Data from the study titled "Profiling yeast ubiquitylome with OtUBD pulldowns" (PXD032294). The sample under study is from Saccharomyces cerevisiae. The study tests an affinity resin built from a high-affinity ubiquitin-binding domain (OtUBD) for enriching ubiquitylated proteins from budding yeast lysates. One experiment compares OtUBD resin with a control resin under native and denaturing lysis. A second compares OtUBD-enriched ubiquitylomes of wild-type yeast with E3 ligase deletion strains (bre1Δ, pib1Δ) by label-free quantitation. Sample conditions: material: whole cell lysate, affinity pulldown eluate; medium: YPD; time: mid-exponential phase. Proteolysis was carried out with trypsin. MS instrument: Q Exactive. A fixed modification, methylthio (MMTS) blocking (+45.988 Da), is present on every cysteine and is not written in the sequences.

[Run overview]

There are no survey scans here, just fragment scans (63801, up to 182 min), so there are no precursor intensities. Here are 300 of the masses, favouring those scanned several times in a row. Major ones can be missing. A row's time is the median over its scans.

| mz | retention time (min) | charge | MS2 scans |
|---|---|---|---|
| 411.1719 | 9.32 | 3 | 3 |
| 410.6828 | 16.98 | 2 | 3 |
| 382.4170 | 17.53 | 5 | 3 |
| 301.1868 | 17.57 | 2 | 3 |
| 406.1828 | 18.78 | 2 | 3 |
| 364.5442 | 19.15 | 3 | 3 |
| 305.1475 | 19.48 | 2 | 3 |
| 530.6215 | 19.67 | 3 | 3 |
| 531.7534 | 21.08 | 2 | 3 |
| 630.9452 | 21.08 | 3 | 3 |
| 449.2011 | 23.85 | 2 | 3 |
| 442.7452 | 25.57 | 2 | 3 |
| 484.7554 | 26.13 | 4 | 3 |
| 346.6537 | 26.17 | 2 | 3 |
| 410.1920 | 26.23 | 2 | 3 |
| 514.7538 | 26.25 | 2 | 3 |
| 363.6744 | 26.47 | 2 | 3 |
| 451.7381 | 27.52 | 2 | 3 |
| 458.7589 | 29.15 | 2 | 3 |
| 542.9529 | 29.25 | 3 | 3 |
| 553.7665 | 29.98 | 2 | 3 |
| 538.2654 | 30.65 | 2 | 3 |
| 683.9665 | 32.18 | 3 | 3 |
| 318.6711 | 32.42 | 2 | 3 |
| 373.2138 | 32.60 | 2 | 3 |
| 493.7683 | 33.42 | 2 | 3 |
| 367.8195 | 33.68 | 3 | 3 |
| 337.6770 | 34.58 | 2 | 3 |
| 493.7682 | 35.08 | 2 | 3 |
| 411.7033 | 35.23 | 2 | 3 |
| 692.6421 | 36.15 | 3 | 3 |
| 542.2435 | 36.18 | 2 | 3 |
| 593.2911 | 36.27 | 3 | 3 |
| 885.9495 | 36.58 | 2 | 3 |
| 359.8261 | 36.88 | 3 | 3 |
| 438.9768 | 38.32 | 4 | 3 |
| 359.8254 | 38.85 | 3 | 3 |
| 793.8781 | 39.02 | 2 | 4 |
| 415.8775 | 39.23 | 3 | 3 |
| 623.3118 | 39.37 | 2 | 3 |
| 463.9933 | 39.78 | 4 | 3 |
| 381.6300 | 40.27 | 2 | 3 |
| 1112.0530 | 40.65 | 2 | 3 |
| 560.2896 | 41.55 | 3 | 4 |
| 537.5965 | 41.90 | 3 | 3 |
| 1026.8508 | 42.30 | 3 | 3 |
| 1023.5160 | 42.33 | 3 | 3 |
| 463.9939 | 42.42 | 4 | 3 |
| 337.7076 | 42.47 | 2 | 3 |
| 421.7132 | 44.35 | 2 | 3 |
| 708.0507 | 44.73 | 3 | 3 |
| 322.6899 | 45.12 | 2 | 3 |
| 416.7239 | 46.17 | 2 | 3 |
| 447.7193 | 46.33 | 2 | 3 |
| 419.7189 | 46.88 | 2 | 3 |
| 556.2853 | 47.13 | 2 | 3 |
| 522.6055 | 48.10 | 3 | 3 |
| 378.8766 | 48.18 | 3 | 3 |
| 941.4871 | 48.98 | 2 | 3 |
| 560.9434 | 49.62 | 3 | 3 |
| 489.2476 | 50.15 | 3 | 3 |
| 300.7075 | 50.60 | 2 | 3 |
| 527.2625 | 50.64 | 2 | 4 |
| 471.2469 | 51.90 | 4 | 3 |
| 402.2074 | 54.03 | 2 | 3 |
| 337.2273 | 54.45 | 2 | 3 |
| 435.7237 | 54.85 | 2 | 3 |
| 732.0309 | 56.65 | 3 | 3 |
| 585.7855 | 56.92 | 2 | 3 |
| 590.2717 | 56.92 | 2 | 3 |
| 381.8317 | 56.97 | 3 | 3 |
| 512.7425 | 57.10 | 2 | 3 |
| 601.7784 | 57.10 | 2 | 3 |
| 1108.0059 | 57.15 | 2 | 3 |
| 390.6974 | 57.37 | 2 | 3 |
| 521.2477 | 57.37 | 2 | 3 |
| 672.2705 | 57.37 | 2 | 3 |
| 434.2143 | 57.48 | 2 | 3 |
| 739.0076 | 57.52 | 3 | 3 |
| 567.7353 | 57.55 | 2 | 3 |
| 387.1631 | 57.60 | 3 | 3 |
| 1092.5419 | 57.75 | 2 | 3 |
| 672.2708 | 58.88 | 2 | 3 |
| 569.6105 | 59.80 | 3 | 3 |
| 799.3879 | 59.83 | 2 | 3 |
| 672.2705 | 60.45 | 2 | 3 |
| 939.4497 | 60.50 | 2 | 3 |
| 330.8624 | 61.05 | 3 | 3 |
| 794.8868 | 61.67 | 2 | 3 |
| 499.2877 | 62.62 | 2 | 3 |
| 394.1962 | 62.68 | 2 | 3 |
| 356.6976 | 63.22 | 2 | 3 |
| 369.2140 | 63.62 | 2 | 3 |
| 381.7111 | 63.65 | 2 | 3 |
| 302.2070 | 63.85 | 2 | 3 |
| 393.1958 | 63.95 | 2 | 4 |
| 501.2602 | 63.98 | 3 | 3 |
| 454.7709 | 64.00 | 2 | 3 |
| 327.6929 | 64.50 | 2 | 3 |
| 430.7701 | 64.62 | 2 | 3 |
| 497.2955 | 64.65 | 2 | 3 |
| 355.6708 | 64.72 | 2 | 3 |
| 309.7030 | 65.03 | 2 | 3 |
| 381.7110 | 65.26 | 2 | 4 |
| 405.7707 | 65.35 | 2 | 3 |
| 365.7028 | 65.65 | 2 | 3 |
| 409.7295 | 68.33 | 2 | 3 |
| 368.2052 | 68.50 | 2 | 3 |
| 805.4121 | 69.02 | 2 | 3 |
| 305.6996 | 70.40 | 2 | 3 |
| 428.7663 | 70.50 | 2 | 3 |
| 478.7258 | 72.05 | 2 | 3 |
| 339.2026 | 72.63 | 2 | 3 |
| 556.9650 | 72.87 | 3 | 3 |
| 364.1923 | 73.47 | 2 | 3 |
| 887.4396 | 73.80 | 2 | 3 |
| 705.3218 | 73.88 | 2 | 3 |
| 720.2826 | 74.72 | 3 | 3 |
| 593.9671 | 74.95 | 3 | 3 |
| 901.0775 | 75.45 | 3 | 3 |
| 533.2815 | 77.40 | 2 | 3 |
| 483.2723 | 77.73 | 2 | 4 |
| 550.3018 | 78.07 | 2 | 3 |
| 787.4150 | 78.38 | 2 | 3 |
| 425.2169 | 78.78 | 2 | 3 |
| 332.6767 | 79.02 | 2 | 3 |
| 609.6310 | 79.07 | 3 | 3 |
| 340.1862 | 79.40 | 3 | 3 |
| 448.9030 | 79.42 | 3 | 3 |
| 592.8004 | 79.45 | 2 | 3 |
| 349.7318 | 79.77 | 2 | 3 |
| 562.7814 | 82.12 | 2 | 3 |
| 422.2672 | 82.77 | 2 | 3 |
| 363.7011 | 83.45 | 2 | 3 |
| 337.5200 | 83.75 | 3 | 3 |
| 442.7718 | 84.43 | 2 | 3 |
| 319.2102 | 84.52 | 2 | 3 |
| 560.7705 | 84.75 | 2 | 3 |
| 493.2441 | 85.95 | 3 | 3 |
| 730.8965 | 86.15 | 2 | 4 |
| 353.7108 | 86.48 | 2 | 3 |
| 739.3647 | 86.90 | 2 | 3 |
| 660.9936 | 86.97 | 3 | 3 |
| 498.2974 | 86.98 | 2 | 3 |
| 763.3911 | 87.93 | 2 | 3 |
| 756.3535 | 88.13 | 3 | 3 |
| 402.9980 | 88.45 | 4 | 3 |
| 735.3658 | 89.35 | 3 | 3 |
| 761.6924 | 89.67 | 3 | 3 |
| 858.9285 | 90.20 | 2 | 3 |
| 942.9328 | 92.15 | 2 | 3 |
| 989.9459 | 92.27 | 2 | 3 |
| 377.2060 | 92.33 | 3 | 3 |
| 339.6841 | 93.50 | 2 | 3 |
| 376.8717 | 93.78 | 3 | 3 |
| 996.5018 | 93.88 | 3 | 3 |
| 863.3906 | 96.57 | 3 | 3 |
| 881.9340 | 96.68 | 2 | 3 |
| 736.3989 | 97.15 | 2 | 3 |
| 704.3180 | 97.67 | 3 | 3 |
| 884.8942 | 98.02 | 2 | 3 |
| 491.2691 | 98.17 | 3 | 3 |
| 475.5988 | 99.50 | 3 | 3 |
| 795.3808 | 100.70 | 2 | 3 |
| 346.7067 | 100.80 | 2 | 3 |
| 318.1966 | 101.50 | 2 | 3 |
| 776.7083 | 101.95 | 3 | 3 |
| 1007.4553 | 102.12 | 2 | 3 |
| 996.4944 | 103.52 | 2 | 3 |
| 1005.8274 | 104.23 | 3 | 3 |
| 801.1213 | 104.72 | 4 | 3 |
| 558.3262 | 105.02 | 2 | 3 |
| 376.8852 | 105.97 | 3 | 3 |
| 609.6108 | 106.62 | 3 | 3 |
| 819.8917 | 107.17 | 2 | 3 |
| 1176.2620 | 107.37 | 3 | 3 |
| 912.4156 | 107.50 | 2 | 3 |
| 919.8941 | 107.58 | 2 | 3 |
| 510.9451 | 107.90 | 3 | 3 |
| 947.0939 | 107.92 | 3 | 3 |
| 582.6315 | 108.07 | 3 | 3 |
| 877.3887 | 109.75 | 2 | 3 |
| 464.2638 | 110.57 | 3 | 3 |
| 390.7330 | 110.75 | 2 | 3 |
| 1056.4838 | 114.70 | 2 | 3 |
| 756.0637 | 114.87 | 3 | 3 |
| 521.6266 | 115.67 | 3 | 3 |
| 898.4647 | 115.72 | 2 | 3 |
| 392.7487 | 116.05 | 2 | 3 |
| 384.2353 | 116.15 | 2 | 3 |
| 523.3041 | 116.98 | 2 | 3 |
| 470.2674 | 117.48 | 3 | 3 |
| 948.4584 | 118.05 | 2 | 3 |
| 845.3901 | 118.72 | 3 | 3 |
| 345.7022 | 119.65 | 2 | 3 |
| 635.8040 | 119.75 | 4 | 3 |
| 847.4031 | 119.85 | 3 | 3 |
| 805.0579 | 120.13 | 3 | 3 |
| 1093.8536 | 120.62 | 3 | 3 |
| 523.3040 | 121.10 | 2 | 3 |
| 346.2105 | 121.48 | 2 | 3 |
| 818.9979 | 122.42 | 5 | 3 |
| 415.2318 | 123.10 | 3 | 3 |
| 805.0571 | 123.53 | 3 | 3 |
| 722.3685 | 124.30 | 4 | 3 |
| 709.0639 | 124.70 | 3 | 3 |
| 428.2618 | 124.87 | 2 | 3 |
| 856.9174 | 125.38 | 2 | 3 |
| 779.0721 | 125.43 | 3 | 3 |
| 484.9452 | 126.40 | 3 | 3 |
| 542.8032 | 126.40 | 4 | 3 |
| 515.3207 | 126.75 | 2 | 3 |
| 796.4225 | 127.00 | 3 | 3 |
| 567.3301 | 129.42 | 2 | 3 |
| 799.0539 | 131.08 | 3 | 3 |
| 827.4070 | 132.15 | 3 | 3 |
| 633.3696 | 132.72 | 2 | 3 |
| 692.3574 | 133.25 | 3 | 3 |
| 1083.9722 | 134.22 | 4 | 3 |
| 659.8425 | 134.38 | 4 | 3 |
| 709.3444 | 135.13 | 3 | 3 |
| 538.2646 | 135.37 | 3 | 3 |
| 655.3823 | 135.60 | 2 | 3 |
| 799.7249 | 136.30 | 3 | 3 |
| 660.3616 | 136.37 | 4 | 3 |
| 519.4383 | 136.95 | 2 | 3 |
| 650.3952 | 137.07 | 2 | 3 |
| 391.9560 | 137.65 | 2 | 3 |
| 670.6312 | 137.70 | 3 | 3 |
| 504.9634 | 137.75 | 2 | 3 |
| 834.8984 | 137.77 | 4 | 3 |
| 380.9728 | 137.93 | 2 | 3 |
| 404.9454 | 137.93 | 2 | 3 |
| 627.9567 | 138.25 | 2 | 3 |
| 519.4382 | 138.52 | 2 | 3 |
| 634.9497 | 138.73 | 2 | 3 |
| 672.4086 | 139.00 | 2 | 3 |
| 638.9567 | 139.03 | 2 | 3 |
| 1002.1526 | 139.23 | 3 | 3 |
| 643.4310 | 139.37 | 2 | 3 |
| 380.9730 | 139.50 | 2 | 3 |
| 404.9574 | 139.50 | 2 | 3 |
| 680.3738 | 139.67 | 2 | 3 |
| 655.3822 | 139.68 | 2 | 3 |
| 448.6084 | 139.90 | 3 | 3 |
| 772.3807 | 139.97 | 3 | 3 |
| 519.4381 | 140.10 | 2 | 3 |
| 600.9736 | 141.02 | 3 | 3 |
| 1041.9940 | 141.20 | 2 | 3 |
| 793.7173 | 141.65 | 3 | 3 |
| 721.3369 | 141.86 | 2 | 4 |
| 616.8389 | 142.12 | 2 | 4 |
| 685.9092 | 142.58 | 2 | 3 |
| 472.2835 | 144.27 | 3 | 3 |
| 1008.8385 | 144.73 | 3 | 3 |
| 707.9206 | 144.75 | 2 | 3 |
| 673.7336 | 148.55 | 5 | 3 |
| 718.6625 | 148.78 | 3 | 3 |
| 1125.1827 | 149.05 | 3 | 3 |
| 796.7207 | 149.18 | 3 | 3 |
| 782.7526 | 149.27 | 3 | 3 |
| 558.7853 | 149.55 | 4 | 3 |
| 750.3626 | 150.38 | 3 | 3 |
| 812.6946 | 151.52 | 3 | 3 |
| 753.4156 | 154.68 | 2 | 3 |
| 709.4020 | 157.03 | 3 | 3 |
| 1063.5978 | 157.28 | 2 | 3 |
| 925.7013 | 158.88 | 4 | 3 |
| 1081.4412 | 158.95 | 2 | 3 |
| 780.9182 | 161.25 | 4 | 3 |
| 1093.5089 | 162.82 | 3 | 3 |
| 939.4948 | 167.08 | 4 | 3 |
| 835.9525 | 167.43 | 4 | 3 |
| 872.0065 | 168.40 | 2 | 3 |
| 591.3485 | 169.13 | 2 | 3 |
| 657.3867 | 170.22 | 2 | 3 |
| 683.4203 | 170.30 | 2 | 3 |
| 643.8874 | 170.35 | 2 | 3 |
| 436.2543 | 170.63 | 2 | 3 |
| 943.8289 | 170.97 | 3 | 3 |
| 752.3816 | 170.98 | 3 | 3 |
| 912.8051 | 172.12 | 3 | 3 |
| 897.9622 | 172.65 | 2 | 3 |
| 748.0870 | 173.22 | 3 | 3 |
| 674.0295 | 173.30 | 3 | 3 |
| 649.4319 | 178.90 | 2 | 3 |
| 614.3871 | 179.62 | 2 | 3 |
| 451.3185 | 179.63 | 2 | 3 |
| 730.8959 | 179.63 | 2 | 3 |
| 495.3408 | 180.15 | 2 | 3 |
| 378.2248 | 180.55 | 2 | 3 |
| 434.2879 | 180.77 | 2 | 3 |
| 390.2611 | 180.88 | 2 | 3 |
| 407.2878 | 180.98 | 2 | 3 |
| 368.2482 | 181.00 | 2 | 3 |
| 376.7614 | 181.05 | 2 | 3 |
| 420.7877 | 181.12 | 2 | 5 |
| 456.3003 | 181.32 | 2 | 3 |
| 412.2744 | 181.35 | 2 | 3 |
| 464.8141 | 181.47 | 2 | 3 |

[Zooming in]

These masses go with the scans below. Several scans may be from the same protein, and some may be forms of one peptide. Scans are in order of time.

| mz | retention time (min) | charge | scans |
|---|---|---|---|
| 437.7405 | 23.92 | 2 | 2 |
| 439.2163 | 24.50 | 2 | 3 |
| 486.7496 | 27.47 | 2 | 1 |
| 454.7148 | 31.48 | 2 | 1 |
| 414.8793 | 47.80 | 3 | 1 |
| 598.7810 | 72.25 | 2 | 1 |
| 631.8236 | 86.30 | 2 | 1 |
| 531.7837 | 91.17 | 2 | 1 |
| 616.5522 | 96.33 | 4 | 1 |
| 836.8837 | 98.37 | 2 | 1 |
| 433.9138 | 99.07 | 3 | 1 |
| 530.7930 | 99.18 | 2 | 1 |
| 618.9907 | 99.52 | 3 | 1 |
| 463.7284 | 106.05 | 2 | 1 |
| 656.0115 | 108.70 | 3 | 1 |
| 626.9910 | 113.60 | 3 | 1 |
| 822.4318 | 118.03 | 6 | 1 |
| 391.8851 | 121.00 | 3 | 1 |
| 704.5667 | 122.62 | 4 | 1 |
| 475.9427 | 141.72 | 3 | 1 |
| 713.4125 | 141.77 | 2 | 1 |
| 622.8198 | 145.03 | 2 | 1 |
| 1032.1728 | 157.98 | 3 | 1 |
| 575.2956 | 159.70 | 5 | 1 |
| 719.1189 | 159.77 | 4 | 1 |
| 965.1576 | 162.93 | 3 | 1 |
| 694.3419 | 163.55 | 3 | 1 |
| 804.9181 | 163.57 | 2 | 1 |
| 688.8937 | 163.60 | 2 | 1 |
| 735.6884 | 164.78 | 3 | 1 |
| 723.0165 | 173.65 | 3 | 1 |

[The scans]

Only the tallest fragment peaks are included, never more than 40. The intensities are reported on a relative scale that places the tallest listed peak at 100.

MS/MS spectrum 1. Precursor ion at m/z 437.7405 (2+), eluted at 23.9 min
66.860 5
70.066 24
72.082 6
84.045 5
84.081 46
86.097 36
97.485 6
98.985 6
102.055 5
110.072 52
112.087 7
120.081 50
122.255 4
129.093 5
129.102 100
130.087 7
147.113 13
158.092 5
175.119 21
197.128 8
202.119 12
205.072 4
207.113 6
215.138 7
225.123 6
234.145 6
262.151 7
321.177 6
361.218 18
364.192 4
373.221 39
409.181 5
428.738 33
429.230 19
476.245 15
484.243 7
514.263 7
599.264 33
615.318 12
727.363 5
Rank 1: EIRDVSR
Conf.: very likely
Not ruled out: none
Source protein: U3 small nucleolar RNA-associated protein 20 (UTP20, P35194) (or a close relative)
Annotated peaks:
72.082 → Imm-V
84.045 → Imm-E-H2O
86.097 → Imm-L/I
102.055 → a1
112.087 → Imm-R-NH3
158.092 → y1-NH3
175.119 → y1
215.138 → a2
225.123 → b2-H2O
262.151 → y2
361.218 → y3
373.221 → y6++
428.738 → precursor-H2O++
429.230 → precursor-NH3++
476.245 → y4
514.263 → b4
615.318 → y5-NH3

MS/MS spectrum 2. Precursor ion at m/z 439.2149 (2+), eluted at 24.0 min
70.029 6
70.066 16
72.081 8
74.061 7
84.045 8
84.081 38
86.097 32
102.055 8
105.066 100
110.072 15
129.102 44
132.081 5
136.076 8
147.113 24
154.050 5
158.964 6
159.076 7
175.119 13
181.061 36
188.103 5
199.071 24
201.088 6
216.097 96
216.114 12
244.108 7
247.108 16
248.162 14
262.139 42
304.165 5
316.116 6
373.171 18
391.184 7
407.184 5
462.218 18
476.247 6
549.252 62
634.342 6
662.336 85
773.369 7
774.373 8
Rank 1: SQLSAEDK
Conf.: near certain
Not ruled out: none
Source protein: Uncharacterized protein YLR179C (YLR179C, Q06252)
Annotated peaks:
84.045 → Imm-E-H2O
84.081 → Imm-K-NH3
86.097 → Imm-L/I
102.055 → Imm-E
129.102 → y1-H2O
147.113 → y1
159.076 → internal SA
188.103 → a2
199.071 → b2-NH3
201.088 → internal AE
216.097 → b2
262.139 → y2
316.116 → internal AED
373.171 → y3-H2O
391.184 → y3
462.218 → y4
549.252 → y5
662.336 → y6
773.369 → y7-NH3

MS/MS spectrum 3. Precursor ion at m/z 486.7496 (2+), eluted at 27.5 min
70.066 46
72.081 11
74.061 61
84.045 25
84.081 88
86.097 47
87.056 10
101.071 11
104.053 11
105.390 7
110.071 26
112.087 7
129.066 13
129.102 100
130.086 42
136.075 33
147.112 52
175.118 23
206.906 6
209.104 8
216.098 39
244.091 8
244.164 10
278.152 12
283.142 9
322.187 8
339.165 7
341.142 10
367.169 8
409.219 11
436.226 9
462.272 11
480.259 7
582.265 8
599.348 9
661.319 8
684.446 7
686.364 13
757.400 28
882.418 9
Rank 1: TNASHAIMK
Conf.: near certain
Not ruled out: none
Source protein: U3 small nucleolar RNA-associated protein 20 (UTP20, P35194)
Annotated peaks:
74.061 → a1
84.081 → Imm-K-NH3
86.097 → Imm-L/I
87.056 → Imm-N
104.053 → Imm-M
110.071 → Imm-H
129.102 → y1-H2O
130.086 → y1-NH3
147.112 → y1
209.104 → internal HA
216.098 → b2
278.152 → y2
322.187 → internal HAI
367.169 → internal ASHA
409.219 → internal SHAI
436.226 → y8++
462.272 → y4
582.265 → b6
686.364 → y6
757.400 → y7

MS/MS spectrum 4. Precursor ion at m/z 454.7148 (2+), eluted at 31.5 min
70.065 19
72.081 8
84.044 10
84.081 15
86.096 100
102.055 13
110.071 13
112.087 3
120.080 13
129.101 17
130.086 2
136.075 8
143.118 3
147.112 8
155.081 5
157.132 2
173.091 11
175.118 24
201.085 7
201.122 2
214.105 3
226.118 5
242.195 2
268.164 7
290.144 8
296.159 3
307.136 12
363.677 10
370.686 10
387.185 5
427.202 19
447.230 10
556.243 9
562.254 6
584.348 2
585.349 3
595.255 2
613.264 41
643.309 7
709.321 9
Rank 1: (-17.03)-QAIGEHDR
Conf.: near certain
Not ruled out: none
Source protein: Plasma membrane iron permease (FTR1, P40088)
Annotated peaks:
84.044 → a1
86.096 → Imm-L/I
102.055 → Imm-E
110.071 → Imm-H
112.087 → Imm-R-NH3
155.081 → a2
175.118 → y1
268.164 → a3
290.144 → y2
296.159 → b3
307.136 → y5++
363.677 → y6++
427.202 → y3
556.243 → y4
595.255 → y5-H2O
613.264 → y5
709.321 → y6-NH3

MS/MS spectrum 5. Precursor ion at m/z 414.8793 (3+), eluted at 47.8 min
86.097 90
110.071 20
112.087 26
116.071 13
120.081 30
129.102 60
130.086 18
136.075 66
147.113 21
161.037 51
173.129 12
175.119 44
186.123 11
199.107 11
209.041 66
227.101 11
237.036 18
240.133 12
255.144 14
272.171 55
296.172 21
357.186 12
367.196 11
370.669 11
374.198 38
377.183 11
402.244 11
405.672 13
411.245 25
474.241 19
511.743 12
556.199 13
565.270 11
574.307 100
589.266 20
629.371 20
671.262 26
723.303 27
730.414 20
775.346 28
Rank 1: LPEKWDGNQR
Conf.: near certain
Not ruled out: none
Source protein: LAS seventeen-binding protein 1 (LSB1, P53281)
Annotated peaks:
86.097 → Imm-L/I
112.087 → Imm-R-NH3
175.119 → y1
377.183 → y9+++
474.241 → y4
565.270 → y9++
589.266 → y5
775.346 → y6

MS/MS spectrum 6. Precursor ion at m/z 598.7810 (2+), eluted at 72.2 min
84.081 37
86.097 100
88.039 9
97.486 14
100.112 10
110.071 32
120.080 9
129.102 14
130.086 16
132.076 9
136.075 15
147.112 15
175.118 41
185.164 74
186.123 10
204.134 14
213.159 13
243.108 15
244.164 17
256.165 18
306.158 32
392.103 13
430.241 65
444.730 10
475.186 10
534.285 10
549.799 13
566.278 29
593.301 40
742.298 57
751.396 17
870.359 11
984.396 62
Rank 1: LVNQCYPTGR
Conf.: near certain
Not ruled out: none
Source protein: Protein EFR3 (EFR3, Q03653)
Annotated peaks:
86.097 → Imm-L/I
136.075 → Imm-Y
175.118 → y1
185.164 → a2
213.159 → b2
243.108 → internal NQ
392.103 → internal NQC
430.241 → y4
593.301 → y5
742.298 → y6
870.359 → y7
984.396 → y8

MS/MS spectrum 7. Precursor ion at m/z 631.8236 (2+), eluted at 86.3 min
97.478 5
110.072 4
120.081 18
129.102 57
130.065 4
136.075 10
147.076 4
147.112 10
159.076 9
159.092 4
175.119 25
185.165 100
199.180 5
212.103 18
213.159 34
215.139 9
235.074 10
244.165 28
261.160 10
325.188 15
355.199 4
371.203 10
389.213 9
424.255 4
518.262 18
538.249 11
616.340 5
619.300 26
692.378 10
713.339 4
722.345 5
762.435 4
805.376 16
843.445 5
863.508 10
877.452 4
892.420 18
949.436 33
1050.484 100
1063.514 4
Rank 1: VITGSWTEVDR
Conf.: near certain
Not ruled out: none
Source protein: U3 small nucleolar RNA-associated protein 20 (UTP20, P35194)
Annotated peaks:
159.076 → internal TG
159.092 → Imm-W
175.119 → y1
185.165 → a2
213.159 → b2
215.139 → internal IT
371.203 → y3-H2O
389.213 → y3
518.262 → y4
619.300 → y5
805.376 → y6
892.420 → y7
949.436 → y8
1050.484 → y9

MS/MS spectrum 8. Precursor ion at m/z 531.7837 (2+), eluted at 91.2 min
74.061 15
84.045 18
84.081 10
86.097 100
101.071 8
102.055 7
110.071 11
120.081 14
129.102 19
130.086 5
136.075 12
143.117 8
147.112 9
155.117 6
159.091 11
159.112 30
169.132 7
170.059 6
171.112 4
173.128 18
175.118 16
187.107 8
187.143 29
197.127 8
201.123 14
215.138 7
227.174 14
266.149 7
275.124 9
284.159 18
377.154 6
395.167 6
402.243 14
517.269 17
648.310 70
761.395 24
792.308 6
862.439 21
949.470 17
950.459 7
Rank 1: LSTIMDNIR
Conf.: near certain
Not ruled out: none
Source protein: 5'-AMP-activated protein kinase subunit gamma (SNF4, P12904)
Annotated peaks:
74.061 → Imm-T
86.097 → Imm-L/I
173.128 → a2
175.118 → y1
187.143 → internal TI-CO
197.127 → internal TI-H2O
201.123 → b2
215.138 → internal TI
284.159 → b3-H2O
402.243 → y3
517.269 → y4
648.310 → y5
761.395 → y6
862.439 → y7
949.470 → y8

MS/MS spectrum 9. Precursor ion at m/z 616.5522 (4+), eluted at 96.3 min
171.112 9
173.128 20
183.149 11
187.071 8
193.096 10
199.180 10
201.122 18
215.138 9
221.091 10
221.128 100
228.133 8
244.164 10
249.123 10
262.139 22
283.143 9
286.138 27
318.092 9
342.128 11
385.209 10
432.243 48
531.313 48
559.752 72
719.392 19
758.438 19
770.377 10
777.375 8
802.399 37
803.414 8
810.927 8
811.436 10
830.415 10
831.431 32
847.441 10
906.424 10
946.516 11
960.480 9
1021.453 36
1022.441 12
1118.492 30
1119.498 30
Rank 1: TFSDDANKIKDPDEENIVGLDK
Conf.: toss-up
Not ruled out: none
Source protein: Protein EFR3 (EFR3, Q03653), if the peptide is right
Annotated peaks:
221.128 → a2
249.123 → b2
262.139 → y2
286.138 → internal GLD
318.092 → internal SDD
342.128 → internal PDE
385.209 → internal VGLD
432.243 → y4
531.313 → y5
758.438 → y7

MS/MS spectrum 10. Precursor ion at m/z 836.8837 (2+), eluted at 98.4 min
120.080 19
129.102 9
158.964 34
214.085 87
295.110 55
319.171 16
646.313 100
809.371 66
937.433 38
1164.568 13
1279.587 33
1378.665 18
Rank 1: FM(+15.99)VDNLQYPTESGR
Conf.: near certain
Not ruled out: none
Source protein: U3 small nucleolar RNA-associated protein 20 (UTP20, P35194)
Annotated peaks:
120.080 → Imm-F
295.110 → b2
319.171 → y3
646.313 → y6
809.371 → y7
937.433 → y8
1164.568 → y10
1279.587 → y11
1378.665 → y12

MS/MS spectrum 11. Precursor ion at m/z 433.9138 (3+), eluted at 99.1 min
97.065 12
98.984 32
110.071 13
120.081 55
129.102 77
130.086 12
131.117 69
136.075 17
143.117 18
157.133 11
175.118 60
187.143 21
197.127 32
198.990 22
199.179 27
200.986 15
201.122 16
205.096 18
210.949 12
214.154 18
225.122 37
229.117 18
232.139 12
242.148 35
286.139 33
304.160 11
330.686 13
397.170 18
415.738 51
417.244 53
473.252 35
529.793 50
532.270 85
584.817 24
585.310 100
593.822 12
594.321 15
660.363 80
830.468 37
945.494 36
Rank 1: LQLDGLKDIER
Conf.: near certain
Not ruled out: none
Source protein: 5'-AMP-activated protein kinase subunit gamma (SNF4, P12904)
Annotated peaks:
175.118 → y1
201.122 → internal LD-CO
214.154 → a2
225.122 → b2-NH3
229.117 → internal LD
242.148 → b2
286.139 → internal LDG
304.160 → y2
330.686 → y5++
415.738 → y7++
417.244 → y3
473.252 → y8++
529.793 → y9++
532.270 → y4
584.817 → y10-H2O++
585.310 → y10-NH3++
593.822 → y10++
594.321 → y10++ iso1
660.363 → y5
830.468 → y7
945.494 → y8

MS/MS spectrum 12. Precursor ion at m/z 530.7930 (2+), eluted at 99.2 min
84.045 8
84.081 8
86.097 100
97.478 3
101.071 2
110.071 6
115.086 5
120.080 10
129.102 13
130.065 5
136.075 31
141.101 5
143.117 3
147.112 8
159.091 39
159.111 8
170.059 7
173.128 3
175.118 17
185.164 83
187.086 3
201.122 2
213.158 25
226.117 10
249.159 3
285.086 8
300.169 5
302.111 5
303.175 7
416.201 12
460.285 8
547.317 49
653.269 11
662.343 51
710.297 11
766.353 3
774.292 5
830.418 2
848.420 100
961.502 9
Rank 1: VLWDSSVVR
Conf.: near certain
Not ruled out: none
Source protein: U3 small nucleolar RNA-associated protein 20 (UTP20, P35194)
Annotated peaks:
86.097 → Imm-L/I
159.091 → Imm-W
175.118 → y1
185.164 → a2
213.158 → b2
300.169 → internal LW
302.111 → internal WD
416.201 → y7-NH3++
460.285 → y4
547.317 → y5
662.343 → y6
830.418 → y7-H2O
848.420 → y7
961.502 → y8

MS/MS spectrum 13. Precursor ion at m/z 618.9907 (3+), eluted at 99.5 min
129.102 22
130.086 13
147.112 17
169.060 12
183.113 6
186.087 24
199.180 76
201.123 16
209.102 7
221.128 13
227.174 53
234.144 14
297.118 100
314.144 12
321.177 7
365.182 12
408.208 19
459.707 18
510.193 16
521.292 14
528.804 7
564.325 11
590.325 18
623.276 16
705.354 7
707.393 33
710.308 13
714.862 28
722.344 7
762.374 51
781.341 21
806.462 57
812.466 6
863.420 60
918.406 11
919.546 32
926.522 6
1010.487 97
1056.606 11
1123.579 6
Rank 1: QGQLGEDAHIVSVISSSK
Conf.: near certain
Not ruled out: none
Source protein: Phosphoribosylglycinamide formyltransferase (ADE8, P04161)
Annotated peaks:
129.102 → y1-H2O
130.086 → y1-NH3
147.112 → y1
169.060 → b2-NH3
183.113 → internal IS-H2O
186.087 → b2
201.123 → internal IS
209.102 → internal AH
234.144 → y2
297.118 → b3-NH3
314.144 → b3
321.177 → y3
408.208 → y4
459.707 → b9-H2O++
521.292 → y5
528.804 → y10++
564.325 → y11++
707.393 → y7
710.308 → b7-H2O
781.341 → b8-H2O
806.462 → y8
918.406 → b9-H2O
919.546 → y9
1056.606 → y10

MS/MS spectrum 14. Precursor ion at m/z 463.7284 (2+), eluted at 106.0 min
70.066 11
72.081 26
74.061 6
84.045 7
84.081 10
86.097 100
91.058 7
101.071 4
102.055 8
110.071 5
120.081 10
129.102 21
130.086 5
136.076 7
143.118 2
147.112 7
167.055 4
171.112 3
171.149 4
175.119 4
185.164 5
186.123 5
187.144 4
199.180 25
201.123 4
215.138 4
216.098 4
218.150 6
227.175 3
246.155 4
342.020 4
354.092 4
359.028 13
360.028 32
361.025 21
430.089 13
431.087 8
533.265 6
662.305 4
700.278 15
Rank 1: LIGCFEAK
Conf.: very likely
Not ruled out: none
Source protein: Uncharacterized protein YGL159W (YGL159W, P53110)
Annotated peaks:
84.045 → Imm-E-H2O
84.081 → Imm-K-NH3
86.097 → Imm-L/I
102.055 → Imm-E
120.081 → Imm-F
129.102 → y1-H2O
130.086 → y1-NH3
143.118 → internal IG-CO
147.112 → y1
171.112 → internal IG
199.180 → a2
201.123 → y2-NH3
218.150 → y2
227.175 → b2
354.092 → internal GCF
700.278 → y6

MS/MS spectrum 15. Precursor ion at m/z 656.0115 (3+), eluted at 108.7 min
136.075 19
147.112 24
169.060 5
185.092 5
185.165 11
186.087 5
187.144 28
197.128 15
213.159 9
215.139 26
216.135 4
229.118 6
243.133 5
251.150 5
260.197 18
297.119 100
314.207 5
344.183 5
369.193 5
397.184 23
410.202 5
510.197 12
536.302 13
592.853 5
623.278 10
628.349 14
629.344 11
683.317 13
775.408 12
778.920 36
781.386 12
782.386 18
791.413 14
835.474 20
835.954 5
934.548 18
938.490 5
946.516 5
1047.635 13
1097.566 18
Rank 1: (-17.03)-QGQLGEDAHIVSVISSSKK
Conf.: near certain
Not ruled out: none
Source protein: Phosphoribosylglycinamide formyltransferase (ADE8, P04161)
Annotated peaks:
147.112 → y1
169.060 → b2
185.165 → internal IV-CO
186.087 → internal GQ
213.159 → internal IV
216.135 → y4-H2O++
251.150 → internal HI
297.119 → b3
410.202 → b4
536.302 → y5
592.853 → y11++
778.920 → y15++
934.548 → y9
1047.635 → y10

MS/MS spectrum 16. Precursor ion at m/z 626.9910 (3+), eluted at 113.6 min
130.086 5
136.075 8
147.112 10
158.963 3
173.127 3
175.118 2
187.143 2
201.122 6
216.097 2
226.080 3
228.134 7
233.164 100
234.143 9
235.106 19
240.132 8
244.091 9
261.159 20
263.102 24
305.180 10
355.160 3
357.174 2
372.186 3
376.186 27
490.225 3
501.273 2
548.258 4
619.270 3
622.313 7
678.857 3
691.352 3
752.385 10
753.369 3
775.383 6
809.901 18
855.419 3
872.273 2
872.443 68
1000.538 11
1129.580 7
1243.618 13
Rank 1: FIDFINEKPNLNEASK
Conf.: near certain
Not ruled out: none
Source protein: U3 small nucleolar RNA-associated protein 20 (UTP20, P35194)
Annotated peaks:
130.086 → y1-NH3
147.112 → y1
216.097 → internal NE-CO
226.080 → internal NE-H2O
228.134 → internal IN
233.164 → a2
234.143 → y2
235.106 → internal DF-CO
244.091 → internal NE
261.159 → b2
263.102 → internal DF
305.180 → y3
357.174 → internal INE
372.186 → internal NEK
376.186 → b3
490.225 → internal DFIN
548.258 → y5
622.313 → y11++
678.857 → y12++
752.385 → y13++
775.383 → y7
809.901 → y14++
855.419 → y8-NH3
872.443 → y8
1000.538 → y9
1129.580 → y10
1243.618 → y11

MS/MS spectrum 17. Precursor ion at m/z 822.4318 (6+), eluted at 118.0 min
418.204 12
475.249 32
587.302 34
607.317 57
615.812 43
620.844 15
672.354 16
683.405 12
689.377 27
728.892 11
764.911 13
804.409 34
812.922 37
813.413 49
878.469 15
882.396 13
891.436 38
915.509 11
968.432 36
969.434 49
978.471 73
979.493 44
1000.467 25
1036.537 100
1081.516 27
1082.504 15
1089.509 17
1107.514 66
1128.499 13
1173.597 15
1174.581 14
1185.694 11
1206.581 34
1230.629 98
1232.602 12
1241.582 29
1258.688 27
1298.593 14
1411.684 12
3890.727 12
Rank 1: no confident match

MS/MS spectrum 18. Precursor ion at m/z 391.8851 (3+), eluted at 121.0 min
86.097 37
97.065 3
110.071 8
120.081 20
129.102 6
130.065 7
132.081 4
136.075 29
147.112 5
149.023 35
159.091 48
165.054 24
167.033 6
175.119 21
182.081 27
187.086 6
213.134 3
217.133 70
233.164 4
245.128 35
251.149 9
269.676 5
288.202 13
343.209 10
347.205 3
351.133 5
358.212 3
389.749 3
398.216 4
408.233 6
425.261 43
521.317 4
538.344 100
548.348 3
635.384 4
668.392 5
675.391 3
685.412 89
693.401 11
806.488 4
Rank 1: GKHSIGLIWY
Conf.: likely
Not ruled out: none
Source protein: Small ribosomal subunit protein uS2B (RPS0B, P46654) (or a close relative), if the peptide is right
Annotated peaks:
86.097 → Imm-L/I
110.071 → Imm-H
136.075 → Imm-Y
159.091 → Imm-W
182.081 → y1
347.205 → b7++
675.391 → b7-H2O
693.401 → b7
806.488 → b8

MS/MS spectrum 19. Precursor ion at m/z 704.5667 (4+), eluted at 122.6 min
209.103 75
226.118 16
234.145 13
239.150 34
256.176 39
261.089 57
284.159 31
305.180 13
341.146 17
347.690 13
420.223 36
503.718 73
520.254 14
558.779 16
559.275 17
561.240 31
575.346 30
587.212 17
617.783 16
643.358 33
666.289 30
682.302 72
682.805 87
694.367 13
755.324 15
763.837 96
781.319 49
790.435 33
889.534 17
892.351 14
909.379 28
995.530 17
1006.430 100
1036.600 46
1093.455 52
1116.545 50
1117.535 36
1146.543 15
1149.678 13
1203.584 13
Rank 1: AHSNPFSDHQLEYPVSPQDMDWSK
Conf.: near certain
Not ruled out: none
Source protein: tRNA (guanine-N(7)-)-methyltransferase (TRM8, Q12009)
Annotated peaks:
209.103 → b2
226.118 → internal PQ
234.145 → y2
284.159 → internal PVS
341.146 → internal PQD
420.223 → y3
503.718 → y8++
561.240 → b10++
587.212 → internal PQDMD
617.783 → b11++
666.289 → y5
682.302 → b12++
682.805 → b12++ iso1
755.324 → b13-NH3++
763.837 → b13++
781.319 → y6
892.351 → y7-NH3
909.379 → y7
1006.430 → y8
1093.455 → y9

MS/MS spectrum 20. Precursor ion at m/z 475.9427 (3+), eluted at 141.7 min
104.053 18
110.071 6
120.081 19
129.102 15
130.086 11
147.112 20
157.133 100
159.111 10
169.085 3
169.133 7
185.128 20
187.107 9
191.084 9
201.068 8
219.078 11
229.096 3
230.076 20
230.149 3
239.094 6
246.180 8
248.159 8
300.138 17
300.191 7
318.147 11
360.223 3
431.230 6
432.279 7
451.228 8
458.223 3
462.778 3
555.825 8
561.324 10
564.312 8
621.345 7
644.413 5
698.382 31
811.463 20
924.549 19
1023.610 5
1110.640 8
Rank 1: AIMSVLLHEALTK
Conf.: near certain
Not ruled out: none
Source protein: U3 small nucleolar RNA-associated protein 20 (UTP20, P35194)
Annotated peaks:
104.053 → Imm-M
110.071 → Imm-H
129.102 → y1-H2O
130.086 → y1-NH3
147.112 → y1
157.133 → a2
159.111 → internal SV-CO
185.128 → b2
187.107 → internal SV
191.084 → internal MS-CO
201.068 → internal MS-H2O
219.078 → internal MS
230.149 → y2-H2O
248.159 → y2
300.138 → internal MSV-H2O
300.191 → internal SVL
318.147 → internal MSV
431.230 → internal IMSV
432.279 → y4
451.228 → internal LHEA
462.778 → y8++
555.825 → y10++
561.324 → y5
621.345 → y11++
698.382 → y6
811.463 → y7
924.549 → y8
1023.610 → y9
1110.640 → y10

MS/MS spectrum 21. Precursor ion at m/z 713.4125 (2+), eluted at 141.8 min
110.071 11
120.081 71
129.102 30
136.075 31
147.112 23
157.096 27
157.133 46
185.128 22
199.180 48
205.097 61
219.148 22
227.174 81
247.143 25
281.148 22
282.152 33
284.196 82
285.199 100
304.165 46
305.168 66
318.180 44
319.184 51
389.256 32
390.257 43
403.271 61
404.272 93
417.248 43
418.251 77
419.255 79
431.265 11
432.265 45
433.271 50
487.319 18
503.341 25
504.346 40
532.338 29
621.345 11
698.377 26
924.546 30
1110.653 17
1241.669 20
The same neutral mass as scan 20, at another charge and at about the same time. The peaks in common include scan 20's b2, y1, y6, y8, y10 and y11++.
Rank 1: AIMSVLLHEALTK
Conf.: very likely
Not ruled out: none
Source protein: U3 small nucleolar RNA-associated protein 20 (UTP20, P35194)
Annotated peaks:
110.071 → Imm-H
129.102 → y1-H2O
147.112 → y1
157.133 → a2
185.128 → b2
621.345 → y11++
698.377 → y6
924.546 → y8
1110.653 → y10
1241.669 → y11

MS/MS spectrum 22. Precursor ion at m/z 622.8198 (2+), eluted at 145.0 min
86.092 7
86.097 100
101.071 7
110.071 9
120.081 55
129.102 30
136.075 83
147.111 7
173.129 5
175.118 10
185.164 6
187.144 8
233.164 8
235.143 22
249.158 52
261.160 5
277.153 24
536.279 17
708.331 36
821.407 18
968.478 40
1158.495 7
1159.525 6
Rank 1: YIFLGDFVDR
Conf.: near certain
Not ruled out: none
Source protein: Serine/threonine-protein phosphatase 4 catalytic subunit (PPH3, P32345)
Annotated peaks:
86.097 → Imm-L/I
120.081 → Imm-F
136.075 → Imm-Y
175.118 → y1
233.164 → internal IF-CO
249.158 → a2
261.160 → internal IF
277.153 → b2
536.279 → y4
708.331 → y6
821.407 → y7
968.478 → y8

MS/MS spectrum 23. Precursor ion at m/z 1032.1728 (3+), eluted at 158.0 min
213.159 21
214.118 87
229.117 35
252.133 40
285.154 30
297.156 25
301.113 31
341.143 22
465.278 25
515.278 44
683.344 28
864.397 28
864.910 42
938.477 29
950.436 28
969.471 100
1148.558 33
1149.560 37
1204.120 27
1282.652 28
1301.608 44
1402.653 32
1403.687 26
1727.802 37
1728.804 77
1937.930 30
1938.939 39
Rank 1: NVTADSILDDLPLPDLTHQSPTDTSDVSK
Conf.: toss-up
Not ruled out: none
Source protein: Transposon Ty2-C Gag-Pol polyprotein (TY2B-C, P25384) (or a close relative), if the peptide is right
Annotated peaks:
214.118 → b2
229.117 → internal LD
297.156 → b3-H2O
683.344 → b7-H2O
864.397 → y16++
969.471 → y18++
1301.608 → y12
1402.653 → y13
1727.802 → y16
1937.930 → y18
1938.939 → y18 iso1

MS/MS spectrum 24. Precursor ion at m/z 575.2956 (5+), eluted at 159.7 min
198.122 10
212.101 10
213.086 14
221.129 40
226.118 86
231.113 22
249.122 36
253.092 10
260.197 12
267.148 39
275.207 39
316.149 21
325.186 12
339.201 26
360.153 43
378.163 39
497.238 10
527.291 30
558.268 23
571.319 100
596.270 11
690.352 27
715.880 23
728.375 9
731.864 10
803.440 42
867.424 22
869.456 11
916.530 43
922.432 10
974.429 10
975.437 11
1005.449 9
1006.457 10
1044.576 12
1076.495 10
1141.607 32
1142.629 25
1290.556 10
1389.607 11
Rank 1: FTEFAAEIEHDVQTLPQILYHDKK
Conf.: near certain
Not ruled out: none
Source protein: U3 small nucleolar RNA-associated protein 20 (UTP20, P35194)
Annotated peaks:
198.122 → internal PQ-CO
221.129 → a2
226.118 → internal PQ
231.113 → b2-H2O
249.122 → b2
253.092 → internal HD
275.207 → y2
339.201 → internal LPQ
360.153 → b3-H2O
378.163 → b3
527.291 → y4
571.319 → y9++
596.270 → b5
690.352 → y5
803.440 → y6
916.530 → y7
1044.576 → y8
1290.556 → b11
1389.607 → b12

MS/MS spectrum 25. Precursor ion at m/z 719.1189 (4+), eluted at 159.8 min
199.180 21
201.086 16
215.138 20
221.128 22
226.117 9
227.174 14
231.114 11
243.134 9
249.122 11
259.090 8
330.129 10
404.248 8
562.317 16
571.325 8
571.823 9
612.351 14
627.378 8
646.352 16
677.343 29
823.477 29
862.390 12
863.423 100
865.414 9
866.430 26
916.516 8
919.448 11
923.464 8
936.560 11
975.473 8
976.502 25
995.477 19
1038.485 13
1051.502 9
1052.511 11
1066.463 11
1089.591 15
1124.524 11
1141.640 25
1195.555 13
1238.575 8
Rank 1: FTEFAAEIEHDVQTLPQILYHDKK via the M+1 peak
Conf.: toss-up
Not ruled out: none
Source protein: U3 small nucleolar RNA-associated protein 20 (UTP20, P35194), if the peptide is right
Annotated peaks:
221.128 → a2
231.114 → b2-H2O
249.122 → b2
562.317 → y9-H2O++
571.325 → y9++
571.823 → y9++ iso1
866.430 → b15++
916.516 → y7
1038.485 → b9
1141.640 → y9

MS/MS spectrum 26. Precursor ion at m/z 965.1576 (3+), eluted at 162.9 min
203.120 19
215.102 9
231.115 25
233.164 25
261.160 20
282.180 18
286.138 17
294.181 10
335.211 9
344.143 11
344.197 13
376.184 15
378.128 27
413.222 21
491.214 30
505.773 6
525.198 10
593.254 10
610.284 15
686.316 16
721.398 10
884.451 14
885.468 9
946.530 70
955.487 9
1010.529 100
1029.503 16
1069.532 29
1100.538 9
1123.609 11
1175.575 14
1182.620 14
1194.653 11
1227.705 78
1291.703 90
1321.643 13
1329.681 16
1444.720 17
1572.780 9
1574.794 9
Rank 1: VMLSIPQVAENHFVDIAPFVYNDFK
Conf.: very likely
Not ruled out: none
Source protein: U3 small nucleolar RNA-associated protein 20 (UTP20, P35194)
Annotated peaks:
203.120 → a2
231.115 → b2
294.181 → y2
344.197 → b3
413.222 → b4-H2O
686.316 → y5
1029.503 → y8
1100.538 → y9
1175.575 → y20++
1182.620 → b11
1574.794 → y13
Another precursor seems to contribute: FLDDFPAIPM(+15.99)ILTYTR (2+), giving b2 261.160, b3 376.184, b4 491.214, y8 1010.529, y9 1123.609, y10 1194.653, y11 1291.703

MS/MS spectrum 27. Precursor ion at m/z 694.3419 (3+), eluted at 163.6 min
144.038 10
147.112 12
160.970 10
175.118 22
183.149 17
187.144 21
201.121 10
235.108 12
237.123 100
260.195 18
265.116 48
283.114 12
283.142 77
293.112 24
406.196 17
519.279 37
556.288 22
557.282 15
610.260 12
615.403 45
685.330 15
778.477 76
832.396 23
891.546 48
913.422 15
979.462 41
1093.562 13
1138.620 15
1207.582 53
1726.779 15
Rank 1: TYYAEQTSDMLYELLLK
Conf.: very likely
Not ruled out: none
Source protein: Protein EFR3 (EFR3, Q03653)
Annotated peaks:
147.112 → y1
187.144 → y3++
235.108 → internal YA
237.123 → a2
260.195 → y2
265.116 → b2
293.112 → internal YE
406.196 → internal LYE
519.279 → internal LYEL
615.403 → y5
778.477 → y6
891.546 → y7

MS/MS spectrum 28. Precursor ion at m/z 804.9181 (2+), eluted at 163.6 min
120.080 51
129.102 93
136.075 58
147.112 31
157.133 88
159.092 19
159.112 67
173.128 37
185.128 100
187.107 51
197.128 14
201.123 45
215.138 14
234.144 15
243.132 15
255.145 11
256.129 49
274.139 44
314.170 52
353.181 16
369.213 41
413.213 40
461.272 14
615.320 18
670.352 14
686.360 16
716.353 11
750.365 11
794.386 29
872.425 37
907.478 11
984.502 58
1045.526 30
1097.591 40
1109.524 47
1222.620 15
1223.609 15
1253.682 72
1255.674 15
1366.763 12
Rank 1: SVSLLSDIWM(+15.99)NISK
Conf.: near certain
Not ruled out: none
Source protein: U3 small nucleolar RNA-associated protein 20 (UTP20, P35194)
Annotated peaks:
129.102 → y1-H2O
147.112 → y1
159.092 → Imm-W
159.112 → a2
187.107 → b2
234.144 → y2
256.129 → b3-H2O
274.139 → b3
369.213 → b4-H2O
461.272 → y4
794.386 → y6
907.478 → y7
1045.526 → y9-CH4SO
1109.524 → y9
1222.620 → y10

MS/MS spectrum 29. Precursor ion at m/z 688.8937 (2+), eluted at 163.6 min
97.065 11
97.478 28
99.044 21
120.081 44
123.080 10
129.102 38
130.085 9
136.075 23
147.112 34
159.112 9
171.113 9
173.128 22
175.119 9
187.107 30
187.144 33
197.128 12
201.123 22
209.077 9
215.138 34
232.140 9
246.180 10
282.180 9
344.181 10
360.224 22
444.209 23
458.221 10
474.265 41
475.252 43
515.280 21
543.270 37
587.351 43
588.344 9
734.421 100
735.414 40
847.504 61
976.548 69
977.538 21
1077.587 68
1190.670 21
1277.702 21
Rank 1: VSLTELFIELGR
Conf.: near certain
Not ruled out: none
Source protein: U3 small nucleolar RNA-associated protein 20 (UTP20, P35194)
Annotated peaks:
120.081 → Imm-F
159.112 → a2
171.113 → internal LG
173.128 → internal SL-CO
175.119 → y1
187.107 → b2
187.144 → internal LT-CO
197.128 → internal LT-H2O
201.123 → internal SL
215.138 → internal LT
232.140 → y2
282.180 → b3-H2O
344.181 → internal LTE
474.265 → y4
587.351 → y5
734.421 → y6
847.504 → y7
976.548 → y8
1077.587 → y9
1190.670 → y10
1277.702 → y11

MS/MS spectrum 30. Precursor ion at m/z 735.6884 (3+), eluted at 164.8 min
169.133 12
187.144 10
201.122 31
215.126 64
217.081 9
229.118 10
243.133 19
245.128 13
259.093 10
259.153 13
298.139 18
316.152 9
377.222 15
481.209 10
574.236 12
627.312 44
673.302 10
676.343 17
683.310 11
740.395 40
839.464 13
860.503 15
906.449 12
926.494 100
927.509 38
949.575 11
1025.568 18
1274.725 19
Rank 1: DSLEEVQSEYVSVLSYMVK
Conf.: very likely
Not ruled out: none
Source protein: U3 small nucleolar RNA-associated protein 20 (UTP20, P35194)
Annotated peaks:
201.122 → internal SL
217.081 → internal SE
229.118 → internal EV
243.133 → internal LE
259.093 → internal EE
298.139 → b3-H2O
316.152 → b3
377.222 → y3
481.209 → internal SYMV
574.236 → b5
627.312 → y5
673.302 → b6
740.395 → y6
839.464 → y7
926.494 → y8
1025.568 → y9

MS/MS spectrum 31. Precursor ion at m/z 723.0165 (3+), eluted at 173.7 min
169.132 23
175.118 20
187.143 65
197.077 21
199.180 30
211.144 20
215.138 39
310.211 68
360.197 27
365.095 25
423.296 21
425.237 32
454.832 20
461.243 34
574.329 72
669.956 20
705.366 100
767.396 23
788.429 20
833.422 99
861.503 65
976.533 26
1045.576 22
Rank 1: SCQMTTPVIDVIQMLTQGR
Conf.: very likely
Not ruled out: none
Source protein: 5'-AMP-activated protein kinase subunit gamma (SNF4, P12904)
Annotated peaks:
175.118 → y1
187.143 → internal LT-CO
215.138 → internal LT
310.211 → internal PVI
360.197 → y3
365.095 → b3
425.237 → internal PVID
461.243 → y4
574.329 → y5
705.366 → y6
833.422 → y7
1045.576 → y9

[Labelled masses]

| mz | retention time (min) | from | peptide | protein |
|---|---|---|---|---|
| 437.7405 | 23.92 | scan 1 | EIRDVSR | UTP20 (or a close relative) |
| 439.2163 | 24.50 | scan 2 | SQLSAEDK | YLR179C |
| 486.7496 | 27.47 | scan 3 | TNASHAIMK | UTP20 |
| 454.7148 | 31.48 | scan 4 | (-17.03)-QAIGEHDR | FTR1 |
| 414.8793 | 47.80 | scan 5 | LPEKWDGNQR | LSB1 |
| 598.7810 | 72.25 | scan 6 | LVNQCYPTGR | EFR3 |
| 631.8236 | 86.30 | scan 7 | VITGSWTEVDR | UTP20 |
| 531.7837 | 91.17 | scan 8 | LSTIMDNIR | SNF4 |
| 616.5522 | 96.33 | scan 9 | TFSDDANKIKDPDEENIVGLDK (uncertain) | EFR3, if the peptide is right |
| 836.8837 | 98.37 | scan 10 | FM(+15.99)VDNLQYPTESGR | UTP20 |
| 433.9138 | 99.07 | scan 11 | LQLDGLKDIER | SNF4 |
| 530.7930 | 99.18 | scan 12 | VLWDSSVVR | UTP20 |
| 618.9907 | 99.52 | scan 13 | QGQLGEDAHIVSVISSSK | ADE8 |
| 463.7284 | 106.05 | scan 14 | LIGCFEAK | YGL159W |
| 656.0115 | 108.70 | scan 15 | (-17.03)-QGQLGEDAHIVSVISSSKK | ADE8 |
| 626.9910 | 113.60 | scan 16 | FIDFINEKPNLNEASK | UTP20 |
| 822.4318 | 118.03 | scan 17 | unknown | - |
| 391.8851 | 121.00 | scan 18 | GKHSIGLIWY (uncertain) | RPS0B (or a close relative), if the peptide is right |
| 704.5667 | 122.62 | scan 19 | AHSNPFSDHQLEYPVSPQDMDWSK | TRM8 |
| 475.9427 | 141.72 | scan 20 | AIMSVLLHEALTK | UTP20 |
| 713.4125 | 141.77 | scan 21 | AIMSVLLHEALTK | UTP20 |
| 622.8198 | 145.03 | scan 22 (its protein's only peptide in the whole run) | YIFLGDFVDR | PPH3 (rests on one peptide) |
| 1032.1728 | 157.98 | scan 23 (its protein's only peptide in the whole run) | NVTADSILDDLPLPDLTHQSPTDTSDVSK (uncertain) | TY2B-C (or a close relative), if the peptide is right (rests on one peptide) |
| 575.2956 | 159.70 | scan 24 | FTEFAAEIEHDVQTLPQILYHDKK | UTP20 |
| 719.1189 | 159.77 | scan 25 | FTEFAAEIEHDVQTLPQILYHDKK via the M+1 peak (uncertain) | UTP20, if the peptide is right |
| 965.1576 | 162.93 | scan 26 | VMLSIPQVAENHFVDIAPFVYNDFK | UTP20 |
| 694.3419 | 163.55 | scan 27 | TYYAEQTSDMLYELLLK | EFR3 |
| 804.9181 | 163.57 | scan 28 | SVSLLSDIWM(+15.99)NISK | UTP20 |
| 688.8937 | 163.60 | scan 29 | VSLTELFIELGR | UTP20 |
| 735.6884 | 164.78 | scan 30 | DSLEEVQSEYVSVLSYMVK | UTP20 |
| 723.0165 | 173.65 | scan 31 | SCQMTTPVIDVIQMLTQGR | SNF4 |

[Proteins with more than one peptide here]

- Scans 1, 3, 7, 10, 12, 16, 20, 21, 24, 26, 28, 29 and 30: 12 peptides of U3 small nucleolar RNA-associated protein 20 (UTP20, P35194). These scans cover residues 63-86, 253-265, 271-284, 727-735, 781-805, 818-828, 1282-1293, 1365-1389, 1408-1426, 2034-2040 and 2063-2076 of its 2493 residues. 1 of the peptides could also come from a close relative. Scan 25 may belong here too.
- Scans 6 and 27: 2 peptides of Protein EFR3 (EFR3, Q03653). These scans cover residues 16-25 and 372-388 of its 782 residues. Scan 9 may belong here too.
- Scans 8, 11 and 31: 3 peptides of 5'-AMP-activated protein kinase subunit gamma (SNF4, P12904). These scans cover residues 104-114, 201-219 and 280-288 of its 322 residues.
- Scans 13 and 15: 2 peptides of Phosphoribosylglycinamide formyltransferase (ADE8, P04161). These scans cover residues 24-42 of its 214 residues.